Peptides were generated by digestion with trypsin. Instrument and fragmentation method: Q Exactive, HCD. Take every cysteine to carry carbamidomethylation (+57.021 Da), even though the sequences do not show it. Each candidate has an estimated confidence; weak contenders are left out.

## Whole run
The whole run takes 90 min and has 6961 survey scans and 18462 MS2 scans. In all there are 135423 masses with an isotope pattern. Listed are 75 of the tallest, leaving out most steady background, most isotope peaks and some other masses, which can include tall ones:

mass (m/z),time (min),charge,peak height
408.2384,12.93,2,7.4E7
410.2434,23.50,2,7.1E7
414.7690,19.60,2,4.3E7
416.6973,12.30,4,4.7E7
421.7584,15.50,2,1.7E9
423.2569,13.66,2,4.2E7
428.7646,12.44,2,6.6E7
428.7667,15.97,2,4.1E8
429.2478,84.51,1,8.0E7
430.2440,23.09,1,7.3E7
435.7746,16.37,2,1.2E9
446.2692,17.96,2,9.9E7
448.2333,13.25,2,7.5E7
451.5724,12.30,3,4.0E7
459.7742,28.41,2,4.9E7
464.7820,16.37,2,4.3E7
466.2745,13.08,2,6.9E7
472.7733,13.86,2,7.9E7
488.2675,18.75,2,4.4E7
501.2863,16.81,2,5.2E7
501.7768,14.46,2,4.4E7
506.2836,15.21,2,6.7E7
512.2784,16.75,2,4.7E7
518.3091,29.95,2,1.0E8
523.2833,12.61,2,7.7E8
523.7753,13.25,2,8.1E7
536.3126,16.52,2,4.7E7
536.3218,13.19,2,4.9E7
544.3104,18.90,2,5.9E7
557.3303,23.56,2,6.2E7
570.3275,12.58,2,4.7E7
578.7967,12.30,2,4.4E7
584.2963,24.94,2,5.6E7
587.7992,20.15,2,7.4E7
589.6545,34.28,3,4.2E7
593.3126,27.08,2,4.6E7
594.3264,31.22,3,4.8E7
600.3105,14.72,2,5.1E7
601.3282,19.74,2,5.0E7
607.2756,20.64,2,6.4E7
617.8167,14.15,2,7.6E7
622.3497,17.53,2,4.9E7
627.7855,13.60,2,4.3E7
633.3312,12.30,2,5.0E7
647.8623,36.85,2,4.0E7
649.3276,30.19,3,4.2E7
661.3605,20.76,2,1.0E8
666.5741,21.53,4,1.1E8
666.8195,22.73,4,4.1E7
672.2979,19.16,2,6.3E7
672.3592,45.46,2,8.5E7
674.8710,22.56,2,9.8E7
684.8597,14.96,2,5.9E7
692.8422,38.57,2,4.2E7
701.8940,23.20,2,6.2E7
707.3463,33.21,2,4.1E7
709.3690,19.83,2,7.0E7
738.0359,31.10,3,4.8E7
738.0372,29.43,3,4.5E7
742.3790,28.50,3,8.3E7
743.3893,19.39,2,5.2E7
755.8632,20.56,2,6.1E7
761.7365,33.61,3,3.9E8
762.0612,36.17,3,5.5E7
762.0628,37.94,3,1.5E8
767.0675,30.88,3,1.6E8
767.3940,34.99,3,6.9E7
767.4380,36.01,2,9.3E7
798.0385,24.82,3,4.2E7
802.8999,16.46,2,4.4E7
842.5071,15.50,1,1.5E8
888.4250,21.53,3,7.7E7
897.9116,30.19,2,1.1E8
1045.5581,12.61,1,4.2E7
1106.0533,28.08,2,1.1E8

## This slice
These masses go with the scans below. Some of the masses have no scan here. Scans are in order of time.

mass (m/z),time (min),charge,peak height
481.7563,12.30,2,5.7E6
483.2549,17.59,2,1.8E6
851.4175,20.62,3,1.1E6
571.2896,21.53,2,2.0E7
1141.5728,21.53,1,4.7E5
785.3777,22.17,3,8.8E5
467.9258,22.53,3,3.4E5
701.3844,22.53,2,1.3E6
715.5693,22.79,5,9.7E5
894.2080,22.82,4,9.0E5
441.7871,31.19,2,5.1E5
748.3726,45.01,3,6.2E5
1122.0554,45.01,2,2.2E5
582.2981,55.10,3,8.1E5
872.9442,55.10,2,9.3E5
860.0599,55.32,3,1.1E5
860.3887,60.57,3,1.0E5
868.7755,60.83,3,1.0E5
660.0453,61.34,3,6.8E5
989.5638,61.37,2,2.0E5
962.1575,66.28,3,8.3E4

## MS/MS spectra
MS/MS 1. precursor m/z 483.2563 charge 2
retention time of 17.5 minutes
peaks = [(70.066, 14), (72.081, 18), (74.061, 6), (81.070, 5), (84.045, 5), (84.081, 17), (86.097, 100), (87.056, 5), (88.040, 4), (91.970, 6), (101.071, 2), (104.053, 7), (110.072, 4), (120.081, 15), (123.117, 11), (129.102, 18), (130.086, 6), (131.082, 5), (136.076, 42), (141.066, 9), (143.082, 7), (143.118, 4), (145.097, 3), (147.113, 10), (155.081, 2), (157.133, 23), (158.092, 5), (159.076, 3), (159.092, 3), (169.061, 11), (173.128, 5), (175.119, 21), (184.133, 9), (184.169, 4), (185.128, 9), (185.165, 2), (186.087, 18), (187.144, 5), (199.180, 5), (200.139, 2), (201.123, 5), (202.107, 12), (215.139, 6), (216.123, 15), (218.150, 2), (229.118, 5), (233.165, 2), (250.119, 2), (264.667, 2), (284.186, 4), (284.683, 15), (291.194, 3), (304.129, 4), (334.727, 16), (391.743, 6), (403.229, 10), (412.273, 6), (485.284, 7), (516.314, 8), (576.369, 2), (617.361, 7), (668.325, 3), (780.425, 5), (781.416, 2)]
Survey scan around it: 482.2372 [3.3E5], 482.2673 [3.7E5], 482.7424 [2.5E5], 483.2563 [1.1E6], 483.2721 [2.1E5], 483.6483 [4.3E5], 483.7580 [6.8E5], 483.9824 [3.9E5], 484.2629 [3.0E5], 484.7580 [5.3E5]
Top candidate: ANYTLLDR
P(correct): 99%
Marked peaks:
86.097 immonium L/I
136.076 immonium Y
175.119 y1
186.087 b2
169.061 b2-NH3
403.229 y3
516.314 y4
617.361 y5
74.061 immonium T
158.092 a2
87.056 immonium N
780.425 y6
88.040 immonium D

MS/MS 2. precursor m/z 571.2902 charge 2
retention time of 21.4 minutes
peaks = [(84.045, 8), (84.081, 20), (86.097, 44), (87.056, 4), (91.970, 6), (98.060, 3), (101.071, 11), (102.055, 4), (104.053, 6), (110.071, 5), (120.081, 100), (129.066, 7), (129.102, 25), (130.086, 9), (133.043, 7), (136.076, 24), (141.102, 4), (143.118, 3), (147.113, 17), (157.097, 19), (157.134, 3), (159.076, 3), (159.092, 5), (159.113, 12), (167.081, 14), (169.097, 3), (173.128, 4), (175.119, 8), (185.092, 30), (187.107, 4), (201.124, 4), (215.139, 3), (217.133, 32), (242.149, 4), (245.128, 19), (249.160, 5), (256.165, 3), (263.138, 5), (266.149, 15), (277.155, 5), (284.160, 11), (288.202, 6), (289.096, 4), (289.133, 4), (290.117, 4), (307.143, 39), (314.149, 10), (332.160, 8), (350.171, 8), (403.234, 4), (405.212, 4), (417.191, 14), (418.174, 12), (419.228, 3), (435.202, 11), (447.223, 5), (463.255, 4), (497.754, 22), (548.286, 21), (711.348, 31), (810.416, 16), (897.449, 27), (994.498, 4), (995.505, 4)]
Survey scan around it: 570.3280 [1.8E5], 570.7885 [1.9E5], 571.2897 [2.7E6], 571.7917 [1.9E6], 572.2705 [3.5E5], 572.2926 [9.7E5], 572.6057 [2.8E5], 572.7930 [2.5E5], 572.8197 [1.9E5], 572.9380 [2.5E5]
Top candidate: FPSVYLQCK
P(correct): 99%
Marked peaks:
120.081 immonium F
86.097 immonium L/I
307.143 y2
217.133 a2
711.348 y5
185.092 internal-PS
897.449 y7
129.102 y1-H2O
136.076 immonium Y
497.754 y8 2+
548.286 y4
84.081 immonium K-NH3
245.128 b2
157.097 internal-PS-CO
147.113 y1
810.416 y6
266.149 internal-PSV-H2O
167.081 internal-PS-H2O
417.191 y3-H2O
159.113 internal-SV-CO
418.174 y3-NH3
284.160 internal-PSV
101.071 immonium Q
435.202 y3
314.149 b3-H2O
130.086 y1-NH3
84.045 immonium Q-NH3
350.171 internal-SVY
332.160 b3
133.043 immonium C(cam)
249.160 internal-YL-CO
277.155 internal-YL
263.138 internal-VY
447.223 internal-PSVY
242.149 internal-LQ
995.505 y8 iso1
187.107 internal-SV
463.255 internal-SVYL
994.498 y8
289.096 internal-QC
405.212 internal-YLQ
289.133 y2-H2O
290.117 y2-NH3
169.097 internal-SV-H2O

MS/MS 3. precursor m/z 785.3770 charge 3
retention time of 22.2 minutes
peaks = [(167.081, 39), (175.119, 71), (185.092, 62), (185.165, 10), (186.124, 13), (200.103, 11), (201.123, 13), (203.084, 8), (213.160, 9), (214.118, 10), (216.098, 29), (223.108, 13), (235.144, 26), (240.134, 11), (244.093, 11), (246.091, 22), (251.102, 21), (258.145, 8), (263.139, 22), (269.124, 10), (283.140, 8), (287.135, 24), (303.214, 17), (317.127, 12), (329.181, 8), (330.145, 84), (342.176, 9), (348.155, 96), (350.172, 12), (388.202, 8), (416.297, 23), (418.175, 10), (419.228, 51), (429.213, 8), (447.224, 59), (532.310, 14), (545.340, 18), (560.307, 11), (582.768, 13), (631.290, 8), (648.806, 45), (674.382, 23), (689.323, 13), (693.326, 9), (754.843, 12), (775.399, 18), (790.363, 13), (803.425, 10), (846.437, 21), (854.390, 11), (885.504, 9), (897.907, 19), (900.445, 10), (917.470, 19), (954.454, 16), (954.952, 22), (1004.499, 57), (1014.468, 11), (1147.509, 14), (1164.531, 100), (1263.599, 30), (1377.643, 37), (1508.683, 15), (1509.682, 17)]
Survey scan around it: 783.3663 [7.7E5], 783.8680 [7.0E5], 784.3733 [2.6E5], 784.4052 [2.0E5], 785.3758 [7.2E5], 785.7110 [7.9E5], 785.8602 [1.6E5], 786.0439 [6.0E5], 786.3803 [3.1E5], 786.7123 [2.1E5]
Top candidate: PSYVLSGAAMNVCSNEEELKR
P(correct): 99%
Marked peaks:
1164.531 y9
348.155 b3
330.145 b3-H2O
175.119 y1
185.092 b2
447.224 b4
1004.499 y8
419.228 a4
167.081 b2-H2O
1377.643 y11
1263.599 y10
216.098 internal-SGA
235.144 internal-YV-CO
287.135 internal-SGAA
674.382 y5
416.297 y3
954.952 y17 2+ iso1
263.139 internal-YV
246.091 internal-MN
251.102 internal-SY
846.437 b9
897.907 y16 2+
917.470 y7
545.340 y4
775.399 b8
303.214 y2
1509.682 y12 iso1
954.454 y17 2+
1508.683 y12
1147.509 y9-NH3
532.310 a5
186.124 internal-NV-CO
201.123 internal-LS
223.108 internal-SY-CO
689.323 y11 2+
790.363 y13 2+
582.768 y9 2+
350.172 internal-SYV
317.127 internal-AMN
754.843 y12 2+
854.390 y15 2+
240.134 internal-LSG-H2O
200.103 internal-GAA
244.093 internal-NE
560.307 b5
900.445 y7-NH3
185.165 internal-VL-CO
803.425 y6
214.118 internal-NV
213.160 internal-VL
203.084 internal-AM
329.181 y5-NH3 2+
429.213 b4-H2O
258.145 internal-LSG

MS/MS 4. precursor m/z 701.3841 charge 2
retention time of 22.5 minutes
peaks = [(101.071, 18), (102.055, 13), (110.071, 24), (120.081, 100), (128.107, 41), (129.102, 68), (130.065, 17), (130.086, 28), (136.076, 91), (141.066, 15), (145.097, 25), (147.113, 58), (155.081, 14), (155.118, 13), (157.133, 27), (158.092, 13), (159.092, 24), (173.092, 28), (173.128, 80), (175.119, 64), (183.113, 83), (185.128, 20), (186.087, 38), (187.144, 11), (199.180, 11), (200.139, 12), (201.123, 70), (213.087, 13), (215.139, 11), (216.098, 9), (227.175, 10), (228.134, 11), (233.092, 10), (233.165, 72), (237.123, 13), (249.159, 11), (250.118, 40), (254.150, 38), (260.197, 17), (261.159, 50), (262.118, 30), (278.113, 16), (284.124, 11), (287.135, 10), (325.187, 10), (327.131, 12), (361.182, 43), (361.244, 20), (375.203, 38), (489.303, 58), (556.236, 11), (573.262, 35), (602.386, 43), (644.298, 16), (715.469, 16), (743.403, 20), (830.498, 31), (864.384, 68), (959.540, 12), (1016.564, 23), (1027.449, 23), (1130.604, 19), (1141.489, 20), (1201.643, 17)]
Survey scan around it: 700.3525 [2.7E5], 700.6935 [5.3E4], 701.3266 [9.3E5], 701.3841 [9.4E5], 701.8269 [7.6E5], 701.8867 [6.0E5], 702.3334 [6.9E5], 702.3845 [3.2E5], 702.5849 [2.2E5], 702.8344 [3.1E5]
Top candidate: VTANGEDIIGATIK
P(correct): 99%
Marked peaks:
183.113 b2-H2O
173.128 a2
201.123 b2
129.102 y1-H2O
489.303 y5
147.113 y1
602.386 y6
254.150 b3-H2O
830.498 y8
130.086 y1-NH3
1016.564 y10
361.244 y3
1130.604 y11
260.197 y2
1201.643 y12
715.469 y7
102.055 immonium E
959.540 y9
287.135 internal-TAN

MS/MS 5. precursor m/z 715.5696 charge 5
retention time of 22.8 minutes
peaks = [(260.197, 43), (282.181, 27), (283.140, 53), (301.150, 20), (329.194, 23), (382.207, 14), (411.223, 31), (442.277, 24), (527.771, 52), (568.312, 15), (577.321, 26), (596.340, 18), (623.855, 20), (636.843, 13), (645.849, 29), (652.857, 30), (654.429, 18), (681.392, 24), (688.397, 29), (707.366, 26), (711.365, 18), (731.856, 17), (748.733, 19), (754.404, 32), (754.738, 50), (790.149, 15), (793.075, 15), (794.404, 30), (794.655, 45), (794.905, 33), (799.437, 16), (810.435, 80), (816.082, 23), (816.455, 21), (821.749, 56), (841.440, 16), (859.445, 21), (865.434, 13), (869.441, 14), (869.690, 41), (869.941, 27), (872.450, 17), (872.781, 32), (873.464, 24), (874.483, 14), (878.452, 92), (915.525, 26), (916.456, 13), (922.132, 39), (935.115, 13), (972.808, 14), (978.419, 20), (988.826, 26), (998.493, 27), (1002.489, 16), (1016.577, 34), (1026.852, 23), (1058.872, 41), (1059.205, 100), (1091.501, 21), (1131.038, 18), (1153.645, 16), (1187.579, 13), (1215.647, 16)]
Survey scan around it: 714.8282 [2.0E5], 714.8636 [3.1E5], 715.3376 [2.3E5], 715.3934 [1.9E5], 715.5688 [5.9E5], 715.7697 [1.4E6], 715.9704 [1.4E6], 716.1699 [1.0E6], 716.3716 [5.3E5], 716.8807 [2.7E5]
Top candidate: VDGKPLAEMGLSDERWEEIKHHTVQGGSNIIK
P(correct): 90%
Marked peaks:
1059.205 y28 3+ iso1
878.452 y23 3+
810.435 b8
821.749 y21 3+
754.738 y19 3+ iso1
260.197 y2
1058.872 y28 3+
922.132 y24 3+
1016.577 y10
754.404 y19 3+
411.223 internal-PLAE
645.849 y12 2+
688.397 y7
998.493 b10
282.181 internal-PLA
577.321 y11 2+
915.525 y9
988.826 y26 3+
681.392 b7
816.455 y8
859.445 y22 3+
301.150 internal-DGK
799.437 y8-NH3
568.312 y11-H2O 2+
382.207 b4-H2O
636.843 y12-H2O 2+

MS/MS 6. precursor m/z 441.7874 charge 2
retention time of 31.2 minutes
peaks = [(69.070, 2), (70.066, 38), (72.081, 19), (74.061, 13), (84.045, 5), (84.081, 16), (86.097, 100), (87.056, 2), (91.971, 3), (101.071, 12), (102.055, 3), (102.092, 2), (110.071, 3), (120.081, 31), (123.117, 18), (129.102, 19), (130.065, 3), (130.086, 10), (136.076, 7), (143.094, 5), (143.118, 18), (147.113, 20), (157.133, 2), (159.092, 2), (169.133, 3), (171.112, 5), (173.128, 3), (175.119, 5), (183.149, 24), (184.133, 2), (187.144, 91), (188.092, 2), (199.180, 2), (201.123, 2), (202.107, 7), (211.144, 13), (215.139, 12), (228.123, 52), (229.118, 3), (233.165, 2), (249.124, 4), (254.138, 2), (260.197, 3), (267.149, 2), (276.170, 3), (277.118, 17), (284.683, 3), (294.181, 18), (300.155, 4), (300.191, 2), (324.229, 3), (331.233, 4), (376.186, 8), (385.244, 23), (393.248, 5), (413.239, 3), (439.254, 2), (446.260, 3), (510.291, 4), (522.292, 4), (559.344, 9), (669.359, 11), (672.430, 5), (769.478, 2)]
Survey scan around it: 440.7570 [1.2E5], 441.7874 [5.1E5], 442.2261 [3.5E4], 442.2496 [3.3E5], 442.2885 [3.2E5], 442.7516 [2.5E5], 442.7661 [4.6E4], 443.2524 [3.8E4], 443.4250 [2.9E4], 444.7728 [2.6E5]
Top candidate: LPILDAIK
P(correct): 99%
Marked peaks:
86.097 immonium L/I
70.066 immonium P
183.149 a2
385.244 y7 2+
147.113 y1
129.102 y1-H2O
84.081 immonium K-NH3
211.144 b2
130.086 y1-NH3
559.344 y5
672.430 y6
300.155 internal-LDA
510.291 internal-PILDA
331.233 y3
324.229 b3
446.260 y4
260.197 y2
413.239 internal-ILDA
439.254 internal-PILD
769.478 y7

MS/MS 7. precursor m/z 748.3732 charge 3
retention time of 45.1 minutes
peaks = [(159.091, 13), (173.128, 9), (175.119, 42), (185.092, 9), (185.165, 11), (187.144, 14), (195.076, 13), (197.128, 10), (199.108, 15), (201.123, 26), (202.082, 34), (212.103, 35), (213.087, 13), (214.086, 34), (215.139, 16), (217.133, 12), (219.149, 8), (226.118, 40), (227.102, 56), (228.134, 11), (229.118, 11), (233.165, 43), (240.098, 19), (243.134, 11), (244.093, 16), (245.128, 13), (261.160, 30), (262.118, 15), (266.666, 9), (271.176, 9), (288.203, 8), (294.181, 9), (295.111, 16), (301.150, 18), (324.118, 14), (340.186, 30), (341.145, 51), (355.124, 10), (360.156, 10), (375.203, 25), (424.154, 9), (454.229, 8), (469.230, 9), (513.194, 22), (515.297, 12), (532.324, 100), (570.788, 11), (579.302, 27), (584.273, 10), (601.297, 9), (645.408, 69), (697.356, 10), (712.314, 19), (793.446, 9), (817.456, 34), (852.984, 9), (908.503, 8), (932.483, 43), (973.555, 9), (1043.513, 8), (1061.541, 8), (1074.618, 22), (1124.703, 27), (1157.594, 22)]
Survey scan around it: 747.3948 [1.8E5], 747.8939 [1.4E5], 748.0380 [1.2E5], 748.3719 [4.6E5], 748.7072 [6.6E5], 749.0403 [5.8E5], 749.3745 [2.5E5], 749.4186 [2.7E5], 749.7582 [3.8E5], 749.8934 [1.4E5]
Top candidate: LFNPEIEQDPQDGDIPFIR
P(correct): 99%
Marked peaks:
532.324 y4
645.408 y5
227.102 internal-PE
341.145 internal-NPE
233.165 a2
932.483 y8
175.119 y1
226.118 internal-PQ
212.103 internal-NP
817.456 y7
261.160 b2
340.186 internal-PEI
579.302 y10 2+
201.123 internal-DI-CO
375.203 b3
1157.594 y10
513.194 internal-PQDGD
712.314 internal-PEIEQD
215.139 internal-EI-CO
244.093 internal-QD
199.108 internal-PE-CO
262.118 internal-FN
245.128 internal-PF
213.087 internal-DP
515.297 y4-NH3
217.133 internal-PF-CO
229.118 internal-DI
243.134 internal-EI
570.788 y10-NH3 2+
584.273 b5-NH3
697.356 b6-NH3
469.230 internal-PEIE
601.297 b5
271.176 y2-NH3
266.666 y4 2+
185.092 internal-DP-CO
1043.513 y9-NH3
454.229 internal-NPEI
288.203 y2

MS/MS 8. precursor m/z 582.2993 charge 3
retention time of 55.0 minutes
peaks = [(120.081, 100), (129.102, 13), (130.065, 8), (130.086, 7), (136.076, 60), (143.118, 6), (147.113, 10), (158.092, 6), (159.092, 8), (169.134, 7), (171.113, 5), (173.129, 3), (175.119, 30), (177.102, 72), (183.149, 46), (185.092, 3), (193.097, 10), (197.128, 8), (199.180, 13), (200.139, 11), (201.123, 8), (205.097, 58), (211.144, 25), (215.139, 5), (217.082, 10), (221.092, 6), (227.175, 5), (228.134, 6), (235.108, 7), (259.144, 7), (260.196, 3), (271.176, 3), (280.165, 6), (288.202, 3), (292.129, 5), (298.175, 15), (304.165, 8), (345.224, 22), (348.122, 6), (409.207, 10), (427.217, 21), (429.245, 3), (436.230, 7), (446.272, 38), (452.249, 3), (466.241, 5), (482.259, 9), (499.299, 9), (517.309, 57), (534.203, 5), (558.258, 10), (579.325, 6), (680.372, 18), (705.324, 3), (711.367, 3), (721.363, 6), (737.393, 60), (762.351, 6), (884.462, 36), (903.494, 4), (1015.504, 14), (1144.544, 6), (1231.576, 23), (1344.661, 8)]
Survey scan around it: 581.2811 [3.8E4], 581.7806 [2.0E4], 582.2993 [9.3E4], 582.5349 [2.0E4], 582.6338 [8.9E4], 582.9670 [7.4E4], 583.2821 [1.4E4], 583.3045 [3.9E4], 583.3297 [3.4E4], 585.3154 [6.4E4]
Top candidate: GFVPLSEMFGYATGLR
P(correct): 99%
Marked peaks:
120.081 immonium F
177.102 a2
737.393 y7
136.076 immonium Y
205.097 b2
517.309 y5
183.149 internal-PL-CO
446.272 y4
884.462 y8
175.119 y1
211.144 internal-PL
1231.576 y11
345.224 y3
427.217 internal-PLSE
680.372 y6
298.175 internal-PLS
1015.504 y9
217.082 internal-SE
558.258 internal-PLSEM
193.097 internal-GY-CO
499.299 y5-H2O
304.165 b3
197.128 internal-VP
1344.661 y12
201.123 internal-LS
169.134 internal-VP-CO
235.108 internal-YA
348.122 internal-SEM
721.363 y13 2+
221.092 internal-GY
280.165 internal-PLS-H2O
143.118 internal-GL-CO
158.092 y1-NH3
1144.544 y10
292.129 internal-GYA
171.113 internal-GL
429.245 y4-NH3
705.324 internal-PLSEMF
173.129 internal-LS-CO
271.176 y2-NH3
288.202 y2

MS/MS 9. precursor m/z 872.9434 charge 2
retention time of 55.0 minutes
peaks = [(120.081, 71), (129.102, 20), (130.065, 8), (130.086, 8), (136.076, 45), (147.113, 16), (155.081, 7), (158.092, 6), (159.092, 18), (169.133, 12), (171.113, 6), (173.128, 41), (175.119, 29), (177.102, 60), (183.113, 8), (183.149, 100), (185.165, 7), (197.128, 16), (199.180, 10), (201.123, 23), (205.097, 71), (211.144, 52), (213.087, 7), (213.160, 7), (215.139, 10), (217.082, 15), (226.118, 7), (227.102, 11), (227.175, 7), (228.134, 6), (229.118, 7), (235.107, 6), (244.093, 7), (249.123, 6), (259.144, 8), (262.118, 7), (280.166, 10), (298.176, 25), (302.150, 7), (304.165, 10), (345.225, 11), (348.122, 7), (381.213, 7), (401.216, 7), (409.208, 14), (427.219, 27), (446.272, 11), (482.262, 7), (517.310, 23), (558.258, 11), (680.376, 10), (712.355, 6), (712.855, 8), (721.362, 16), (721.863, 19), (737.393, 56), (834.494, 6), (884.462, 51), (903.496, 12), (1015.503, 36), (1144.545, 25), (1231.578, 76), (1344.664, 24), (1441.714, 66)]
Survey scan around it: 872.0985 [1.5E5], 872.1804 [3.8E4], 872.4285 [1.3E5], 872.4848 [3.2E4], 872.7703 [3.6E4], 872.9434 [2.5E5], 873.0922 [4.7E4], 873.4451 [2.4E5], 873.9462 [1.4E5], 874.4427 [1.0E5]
The same neutral mass as scan 8, at another charge and at about the same time. Recurring here: scan 8's y6, y7, y8, y9, y10, y11, y12 and y13 2+.
Top candidate: GFVPLSEMFGYATGLR
P(correct): 99%
Marked peaks:
183.149 internal-PL-CO
1231.578 y11
120.081 immonium F
205.097 b2
1441.714 y13
177.102 a2
737.393 y7
211.144 internal-PL
884.462 y8
136.076 immonium Y
173.128 internal-LS-CO
1015.503 y9
175.119 y1
427.219 internal-PLSE
298.176 internal-PLS
1144.545 y10
1344.664 y12
517.310 y5
201.123 internal-LS
721.863 y13 2+ iso1
197.128 internal-VP
721.362 y13 2+
217.082 internal-SE
169.133 internal-VP-CO
558.258 internal-PLSEM
446.272 y4
345.225 y3
680.376 y6
304.165 b3
280.166 internal-PLS-H2O
183.113 internal-LS-H2O
348.122 internal-SEM
401.216 b4
171.113 internal-GL
235.107 internal-YA
158.092 y1-NH3

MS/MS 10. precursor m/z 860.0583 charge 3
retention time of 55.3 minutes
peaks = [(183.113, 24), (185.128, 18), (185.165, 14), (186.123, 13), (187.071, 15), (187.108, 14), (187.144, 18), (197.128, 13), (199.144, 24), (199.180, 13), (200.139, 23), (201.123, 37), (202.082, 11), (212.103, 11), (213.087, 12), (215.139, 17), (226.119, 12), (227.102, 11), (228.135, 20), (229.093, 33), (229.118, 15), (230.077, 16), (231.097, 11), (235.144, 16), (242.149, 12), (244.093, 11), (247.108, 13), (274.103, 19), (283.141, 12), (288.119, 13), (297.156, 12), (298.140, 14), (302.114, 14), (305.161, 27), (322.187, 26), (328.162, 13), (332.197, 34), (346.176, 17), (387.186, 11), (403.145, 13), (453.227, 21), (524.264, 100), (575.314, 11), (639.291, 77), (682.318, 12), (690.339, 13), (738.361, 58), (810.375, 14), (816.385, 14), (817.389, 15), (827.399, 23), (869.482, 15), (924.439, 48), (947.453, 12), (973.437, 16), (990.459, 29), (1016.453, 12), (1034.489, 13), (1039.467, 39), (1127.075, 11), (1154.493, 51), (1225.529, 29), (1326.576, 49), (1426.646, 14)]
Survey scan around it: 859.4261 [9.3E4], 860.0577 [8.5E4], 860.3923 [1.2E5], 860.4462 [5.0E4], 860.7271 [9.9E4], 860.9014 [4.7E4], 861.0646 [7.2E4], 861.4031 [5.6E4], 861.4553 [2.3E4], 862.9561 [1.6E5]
Top candidate: VVSNNGQQYYVTADDWVDAMFR
P(correct): 99%
Marked peaks:
524.264 y4
639.291 y5
738.361 y6
1154.493 y9
1326.576 y11
924.439 y7
1039.467 y8
201.123 internal-VT
229.093 internal-NN
1225.529 y10
990.459 b9
305.161 y2-NH3
322.187 y2
199.144 b2
183.113 internal-VT-H2O
827.399 b8
453.227 y3
973.437 b9-NH3
187.071 internal-AD
302.114 internal-DW
187.108 internal-VS
810.375 b8-NH3
288.119 internal-TAD
403.145 internal-TADD
682.318 b7-NH3
387.186 internal-VTAD
202.082 internal-SN

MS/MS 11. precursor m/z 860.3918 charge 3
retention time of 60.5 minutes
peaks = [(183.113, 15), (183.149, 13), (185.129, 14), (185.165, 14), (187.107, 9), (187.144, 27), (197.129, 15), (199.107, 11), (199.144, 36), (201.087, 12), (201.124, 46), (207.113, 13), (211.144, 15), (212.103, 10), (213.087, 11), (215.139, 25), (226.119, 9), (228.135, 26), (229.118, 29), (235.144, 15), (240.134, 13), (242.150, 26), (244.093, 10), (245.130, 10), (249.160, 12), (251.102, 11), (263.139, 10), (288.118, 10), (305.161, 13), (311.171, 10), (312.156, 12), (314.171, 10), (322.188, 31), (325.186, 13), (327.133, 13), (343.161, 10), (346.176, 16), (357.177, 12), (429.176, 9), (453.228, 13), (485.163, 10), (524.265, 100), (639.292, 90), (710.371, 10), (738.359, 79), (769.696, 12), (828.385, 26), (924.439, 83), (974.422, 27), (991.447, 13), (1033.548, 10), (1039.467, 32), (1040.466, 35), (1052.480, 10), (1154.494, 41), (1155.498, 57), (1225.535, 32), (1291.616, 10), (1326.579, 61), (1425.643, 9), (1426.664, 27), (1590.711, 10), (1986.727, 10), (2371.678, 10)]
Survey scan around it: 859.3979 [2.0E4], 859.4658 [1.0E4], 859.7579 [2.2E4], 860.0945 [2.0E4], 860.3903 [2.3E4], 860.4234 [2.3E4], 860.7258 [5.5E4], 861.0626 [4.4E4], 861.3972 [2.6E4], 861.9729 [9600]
Compared with scan 10, this peptide measures about 1.00 Da heavier. The peaks in common include that scan's y3, y4, y5, y6, y7, y8, y10 and y11. Moved by the same mass: scan 10's b8 to 828.385, b9 to 991.447.
Top candidate: VVSNN[Deamidated]GQQYYVTADDWVDAMFR
P(correct): 75%
Runners-up: VVSN[Deamidated]NGQQYYVTADDWVDAMFR, 15%
Positional isomers that this scan does not fully resolve.
Marked peaks, taking the likeliest candidate:
524.265 y4
639.292 y5
924.439 y7
738.359 y6
1326.579 y11
201.124 internal-VT
199.144 b2
1040.466 y8 iso1
1039.467 y8
1225.535 y10
322.188 y2
974.422 b9-NH3
828.385 b8
235.144 internal-YV-CO
183.113 internal-VT-H2O
991.447 b9
305.161 y2-NH3
453.228 y3
327.133 internal-YY
288.118 internal-TAD
263.139 internal-YV
429.176 internal-N[Deamidated]GQQ
187.107 internal-VS

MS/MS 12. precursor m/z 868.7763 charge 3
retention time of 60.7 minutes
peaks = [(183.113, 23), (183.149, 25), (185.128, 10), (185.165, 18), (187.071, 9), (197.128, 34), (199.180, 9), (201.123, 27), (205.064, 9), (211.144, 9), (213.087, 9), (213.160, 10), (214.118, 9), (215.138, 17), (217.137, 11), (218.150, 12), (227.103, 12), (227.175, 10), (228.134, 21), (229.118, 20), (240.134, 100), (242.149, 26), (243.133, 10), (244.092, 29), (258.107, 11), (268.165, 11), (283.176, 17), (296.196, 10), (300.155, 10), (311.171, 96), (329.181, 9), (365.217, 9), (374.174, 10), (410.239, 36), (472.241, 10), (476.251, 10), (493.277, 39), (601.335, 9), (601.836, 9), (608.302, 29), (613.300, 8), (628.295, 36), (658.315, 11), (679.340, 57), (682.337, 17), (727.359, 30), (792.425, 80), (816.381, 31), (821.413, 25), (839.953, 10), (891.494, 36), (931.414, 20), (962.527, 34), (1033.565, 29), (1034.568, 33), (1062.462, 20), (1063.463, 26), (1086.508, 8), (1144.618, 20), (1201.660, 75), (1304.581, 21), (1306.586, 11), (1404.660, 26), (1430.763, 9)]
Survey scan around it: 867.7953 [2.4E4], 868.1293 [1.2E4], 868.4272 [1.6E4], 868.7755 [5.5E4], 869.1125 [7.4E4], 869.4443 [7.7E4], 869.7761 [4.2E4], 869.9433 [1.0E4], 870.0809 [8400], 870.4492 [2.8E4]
Top candidate: IGDDLQ[Deamidated]VGMMIEVPAAAVLADQFAK with an M+1 precursor
P(correct): 60%
Runners-up: IGDDLQVGMMIEVPAAAVLADQFAK with an M+2 precursor, 30%
A deamidated peptide is hard to tell from a heavier isotope of the unmodified one.
Marked peaks, taking the likeliest candidate:
240.134 internal-PAA
311.171 internal-PAAA
792.425 y7
1201.660 y12
679.340 y6
493.277 y4
891.494 y8
410.239 internal-PAAAV
962.527 y9
1034.568 y10 iso1
608.302 y5
1033.565 y10
201.123 y2-NH3
242.149 internal-AAV
183.113 y3 2+
218.150 y2
268.165 internal-VPA
374.174 internal-MIE
476.251 y4-NH3
300.155 internal-LAD
601.836 y12 2+ iso1
365.217 y3
214.118 internal-AAA
601.335 y12 2+

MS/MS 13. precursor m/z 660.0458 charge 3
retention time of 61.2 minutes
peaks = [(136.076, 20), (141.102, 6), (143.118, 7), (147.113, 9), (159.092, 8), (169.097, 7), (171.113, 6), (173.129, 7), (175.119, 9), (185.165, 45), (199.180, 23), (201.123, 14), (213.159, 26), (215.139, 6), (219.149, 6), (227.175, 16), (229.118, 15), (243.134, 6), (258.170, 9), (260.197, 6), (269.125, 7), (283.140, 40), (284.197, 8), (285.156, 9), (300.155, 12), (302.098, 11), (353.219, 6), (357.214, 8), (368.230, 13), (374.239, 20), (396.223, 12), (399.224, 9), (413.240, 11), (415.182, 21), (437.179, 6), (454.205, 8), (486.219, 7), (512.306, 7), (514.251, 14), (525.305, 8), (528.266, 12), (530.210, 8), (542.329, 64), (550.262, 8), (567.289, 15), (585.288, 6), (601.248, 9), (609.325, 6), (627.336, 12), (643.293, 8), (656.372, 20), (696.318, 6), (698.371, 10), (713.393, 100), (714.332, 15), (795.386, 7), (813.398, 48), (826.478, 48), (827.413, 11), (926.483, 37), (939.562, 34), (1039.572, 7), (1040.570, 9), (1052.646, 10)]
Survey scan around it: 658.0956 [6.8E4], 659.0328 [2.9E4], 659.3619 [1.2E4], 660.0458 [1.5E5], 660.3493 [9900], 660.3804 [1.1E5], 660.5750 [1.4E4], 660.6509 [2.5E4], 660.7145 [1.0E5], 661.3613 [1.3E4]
Top candidate: VLADDLADIILIGNPANIK
P(correct): 50%
Runners-up: VLADDIADIILIGNPANIK, 50%
Leucine and isoleucine cannot be told apart here.
Marked peaks, taking the likeliest candidate:
713.393 y7
542.329 y5
826.478 y8
813.398 b8
185.165 a2
283.140 internal-NPA
926.483 b9
939.562 y9
213.159 b2
199.180 internal-II-CO
415.182 internal-LADD
656.372 y6
374.239 y3
227.175 internal-II
229.118 internal-DL
514.251 b5
201.123 internal-DL-CO
300.155 internal-LAD
627.336 b6
396.223 internal-PANI
302.098 internal-ADD
413.240 internal-LADI
1052.646 y10
698.371 b7
285.156 internal-IGN
147.113 y1
399.224 b4
284.197 b3
525.305 y5-NH3
357.214 y3-NH3
269.125 internal-GNP
169.097 internal-PA
143.118 internal-IG-CO
795.386 b8-H2O
1039.572 b10
171.113 internal-IG
260.197 y2
141.102 internal-PA-CO
609.325 b6-H2O

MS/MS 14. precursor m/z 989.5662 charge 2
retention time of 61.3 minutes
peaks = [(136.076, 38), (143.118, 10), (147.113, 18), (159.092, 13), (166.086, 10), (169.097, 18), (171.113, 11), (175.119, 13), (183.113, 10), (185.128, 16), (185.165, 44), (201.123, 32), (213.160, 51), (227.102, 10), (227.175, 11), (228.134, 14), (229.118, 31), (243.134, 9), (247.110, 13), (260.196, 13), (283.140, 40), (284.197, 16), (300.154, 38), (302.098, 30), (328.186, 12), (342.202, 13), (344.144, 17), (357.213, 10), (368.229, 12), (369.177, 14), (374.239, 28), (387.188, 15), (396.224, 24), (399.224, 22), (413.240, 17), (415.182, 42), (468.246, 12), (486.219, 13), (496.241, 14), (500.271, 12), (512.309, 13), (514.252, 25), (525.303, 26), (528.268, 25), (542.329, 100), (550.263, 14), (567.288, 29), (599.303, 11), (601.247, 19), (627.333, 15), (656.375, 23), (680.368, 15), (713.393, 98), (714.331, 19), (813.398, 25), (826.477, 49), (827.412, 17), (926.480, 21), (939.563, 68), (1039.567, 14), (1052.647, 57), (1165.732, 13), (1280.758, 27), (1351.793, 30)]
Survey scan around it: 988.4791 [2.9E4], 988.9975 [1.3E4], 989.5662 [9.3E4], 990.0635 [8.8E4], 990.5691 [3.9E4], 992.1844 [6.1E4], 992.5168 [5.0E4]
Top candidate: VLADDLADIILIGNPANIK
P(correct): 50%
Runners-up: VLADDIADIILIGNPANIK, 50%
Leucine and isoleucine cannot be told apart here.
Marked peaks, taking the likeliest candidate:
542.329 y5
713.393 y7
939.563 y9
1052.647 y10
213.160 b2
826.477 y8
185.165 a2
415.182 internal-LADD
283.140 internal-NPA
300.154 internal-LAD
201.123 internal-DL-CO
229.118 internal-DL
1351.793 y13
302.098 internal-ADD
374.239 y3
1280.758 y12
525.303 y5-NH3
514.252 b5
813.398 b8
396.224 internal-PANI
656.375 y6
399.224 b4
926.480 b9
147.113 y1
169.097 internal-PA
413.240 internal-LADI
344.144 internal-DDL
185.128 internal-LA
284.197 b3
627.333 b6
496.241 b5-H2O
228.134 internal-NI
1039.567 b10
1165.732 y11
260.196 y2
342.202 internal-DII
171.113 internal-IG
227.175 internal-II
357.213 y3-NH3
143.118 internal-IG-CO

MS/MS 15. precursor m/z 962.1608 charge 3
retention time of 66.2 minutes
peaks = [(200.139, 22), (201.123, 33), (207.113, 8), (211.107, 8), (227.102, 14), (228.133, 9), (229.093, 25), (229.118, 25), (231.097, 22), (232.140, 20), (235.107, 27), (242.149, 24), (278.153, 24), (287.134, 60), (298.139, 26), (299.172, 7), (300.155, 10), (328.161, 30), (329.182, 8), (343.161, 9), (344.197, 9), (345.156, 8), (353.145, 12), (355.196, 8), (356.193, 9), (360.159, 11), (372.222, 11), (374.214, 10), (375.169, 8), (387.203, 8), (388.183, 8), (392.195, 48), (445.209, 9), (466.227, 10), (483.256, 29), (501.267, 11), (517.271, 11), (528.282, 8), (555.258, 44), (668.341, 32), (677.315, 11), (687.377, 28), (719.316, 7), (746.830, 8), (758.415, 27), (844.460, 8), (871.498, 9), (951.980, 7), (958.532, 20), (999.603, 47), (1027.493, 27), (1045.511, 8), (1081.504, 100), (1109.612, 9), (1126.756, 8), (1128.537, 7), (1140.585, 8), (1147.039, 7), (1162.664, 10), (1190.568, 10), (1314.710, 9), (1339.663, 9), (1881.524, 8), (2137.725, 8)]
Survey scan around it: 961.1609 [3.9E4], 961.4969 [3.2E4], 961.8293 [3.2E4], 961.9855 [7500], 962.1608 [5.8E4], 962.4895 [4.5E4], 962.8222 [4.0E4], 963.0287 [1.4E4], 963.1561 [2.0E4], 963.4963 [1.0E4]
Top candidate: no confident match

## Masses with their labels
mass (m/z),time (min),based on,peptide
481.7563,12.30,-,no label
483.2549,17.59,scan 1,ANYTLLDR
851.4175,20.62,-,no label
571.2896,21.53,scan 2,FPSVYLQCK
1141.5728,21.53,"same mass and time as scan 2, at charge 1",FPSVYLQCK
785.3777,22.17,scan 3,PSYVLSGAAMNVCSNEEELKR
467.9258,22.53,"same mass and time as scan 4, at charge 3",VTANGEDIIGATIK
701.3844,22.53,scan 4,VTANGEDIIGATIK
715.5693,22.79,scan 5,VDGKPLAEMGLSDERWEEIKHHTVQGGSNIIK
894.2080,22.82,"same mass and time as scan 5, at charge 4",VDGKPLAEMGLSDERWEEIKHHTVQGGSNIIK
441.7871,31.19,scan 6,LPILDAIK
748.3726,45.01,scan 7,LFNPEIEQDPQDGDIPFIR
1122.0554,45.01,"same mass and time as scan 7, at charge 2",LFNPEIEQDPQDGDIPFIR
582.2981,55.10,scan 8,GFVPLSEMFGYATGLR
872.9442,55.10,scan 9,GFVPLSEMFGYATGLR
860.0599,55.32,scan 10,VVSNNGQQYYVTADDWVDAMFR
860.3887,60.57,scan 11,VVSNN[Deamidated]GQQYYVTADDWVDAMFR (site uncertain)
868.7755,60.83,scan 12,IGDDLQ[Deamidated]VGMMIEVPAAAVLADQFAK with an M+1 precursor (uncertain)
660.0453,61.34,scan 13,VLADDLADIILIGNPANIK (I or L uncertain)
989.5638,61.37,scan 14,VLADDLADIILIGNPANIK (I or L uncertain)
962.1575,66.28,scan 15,no label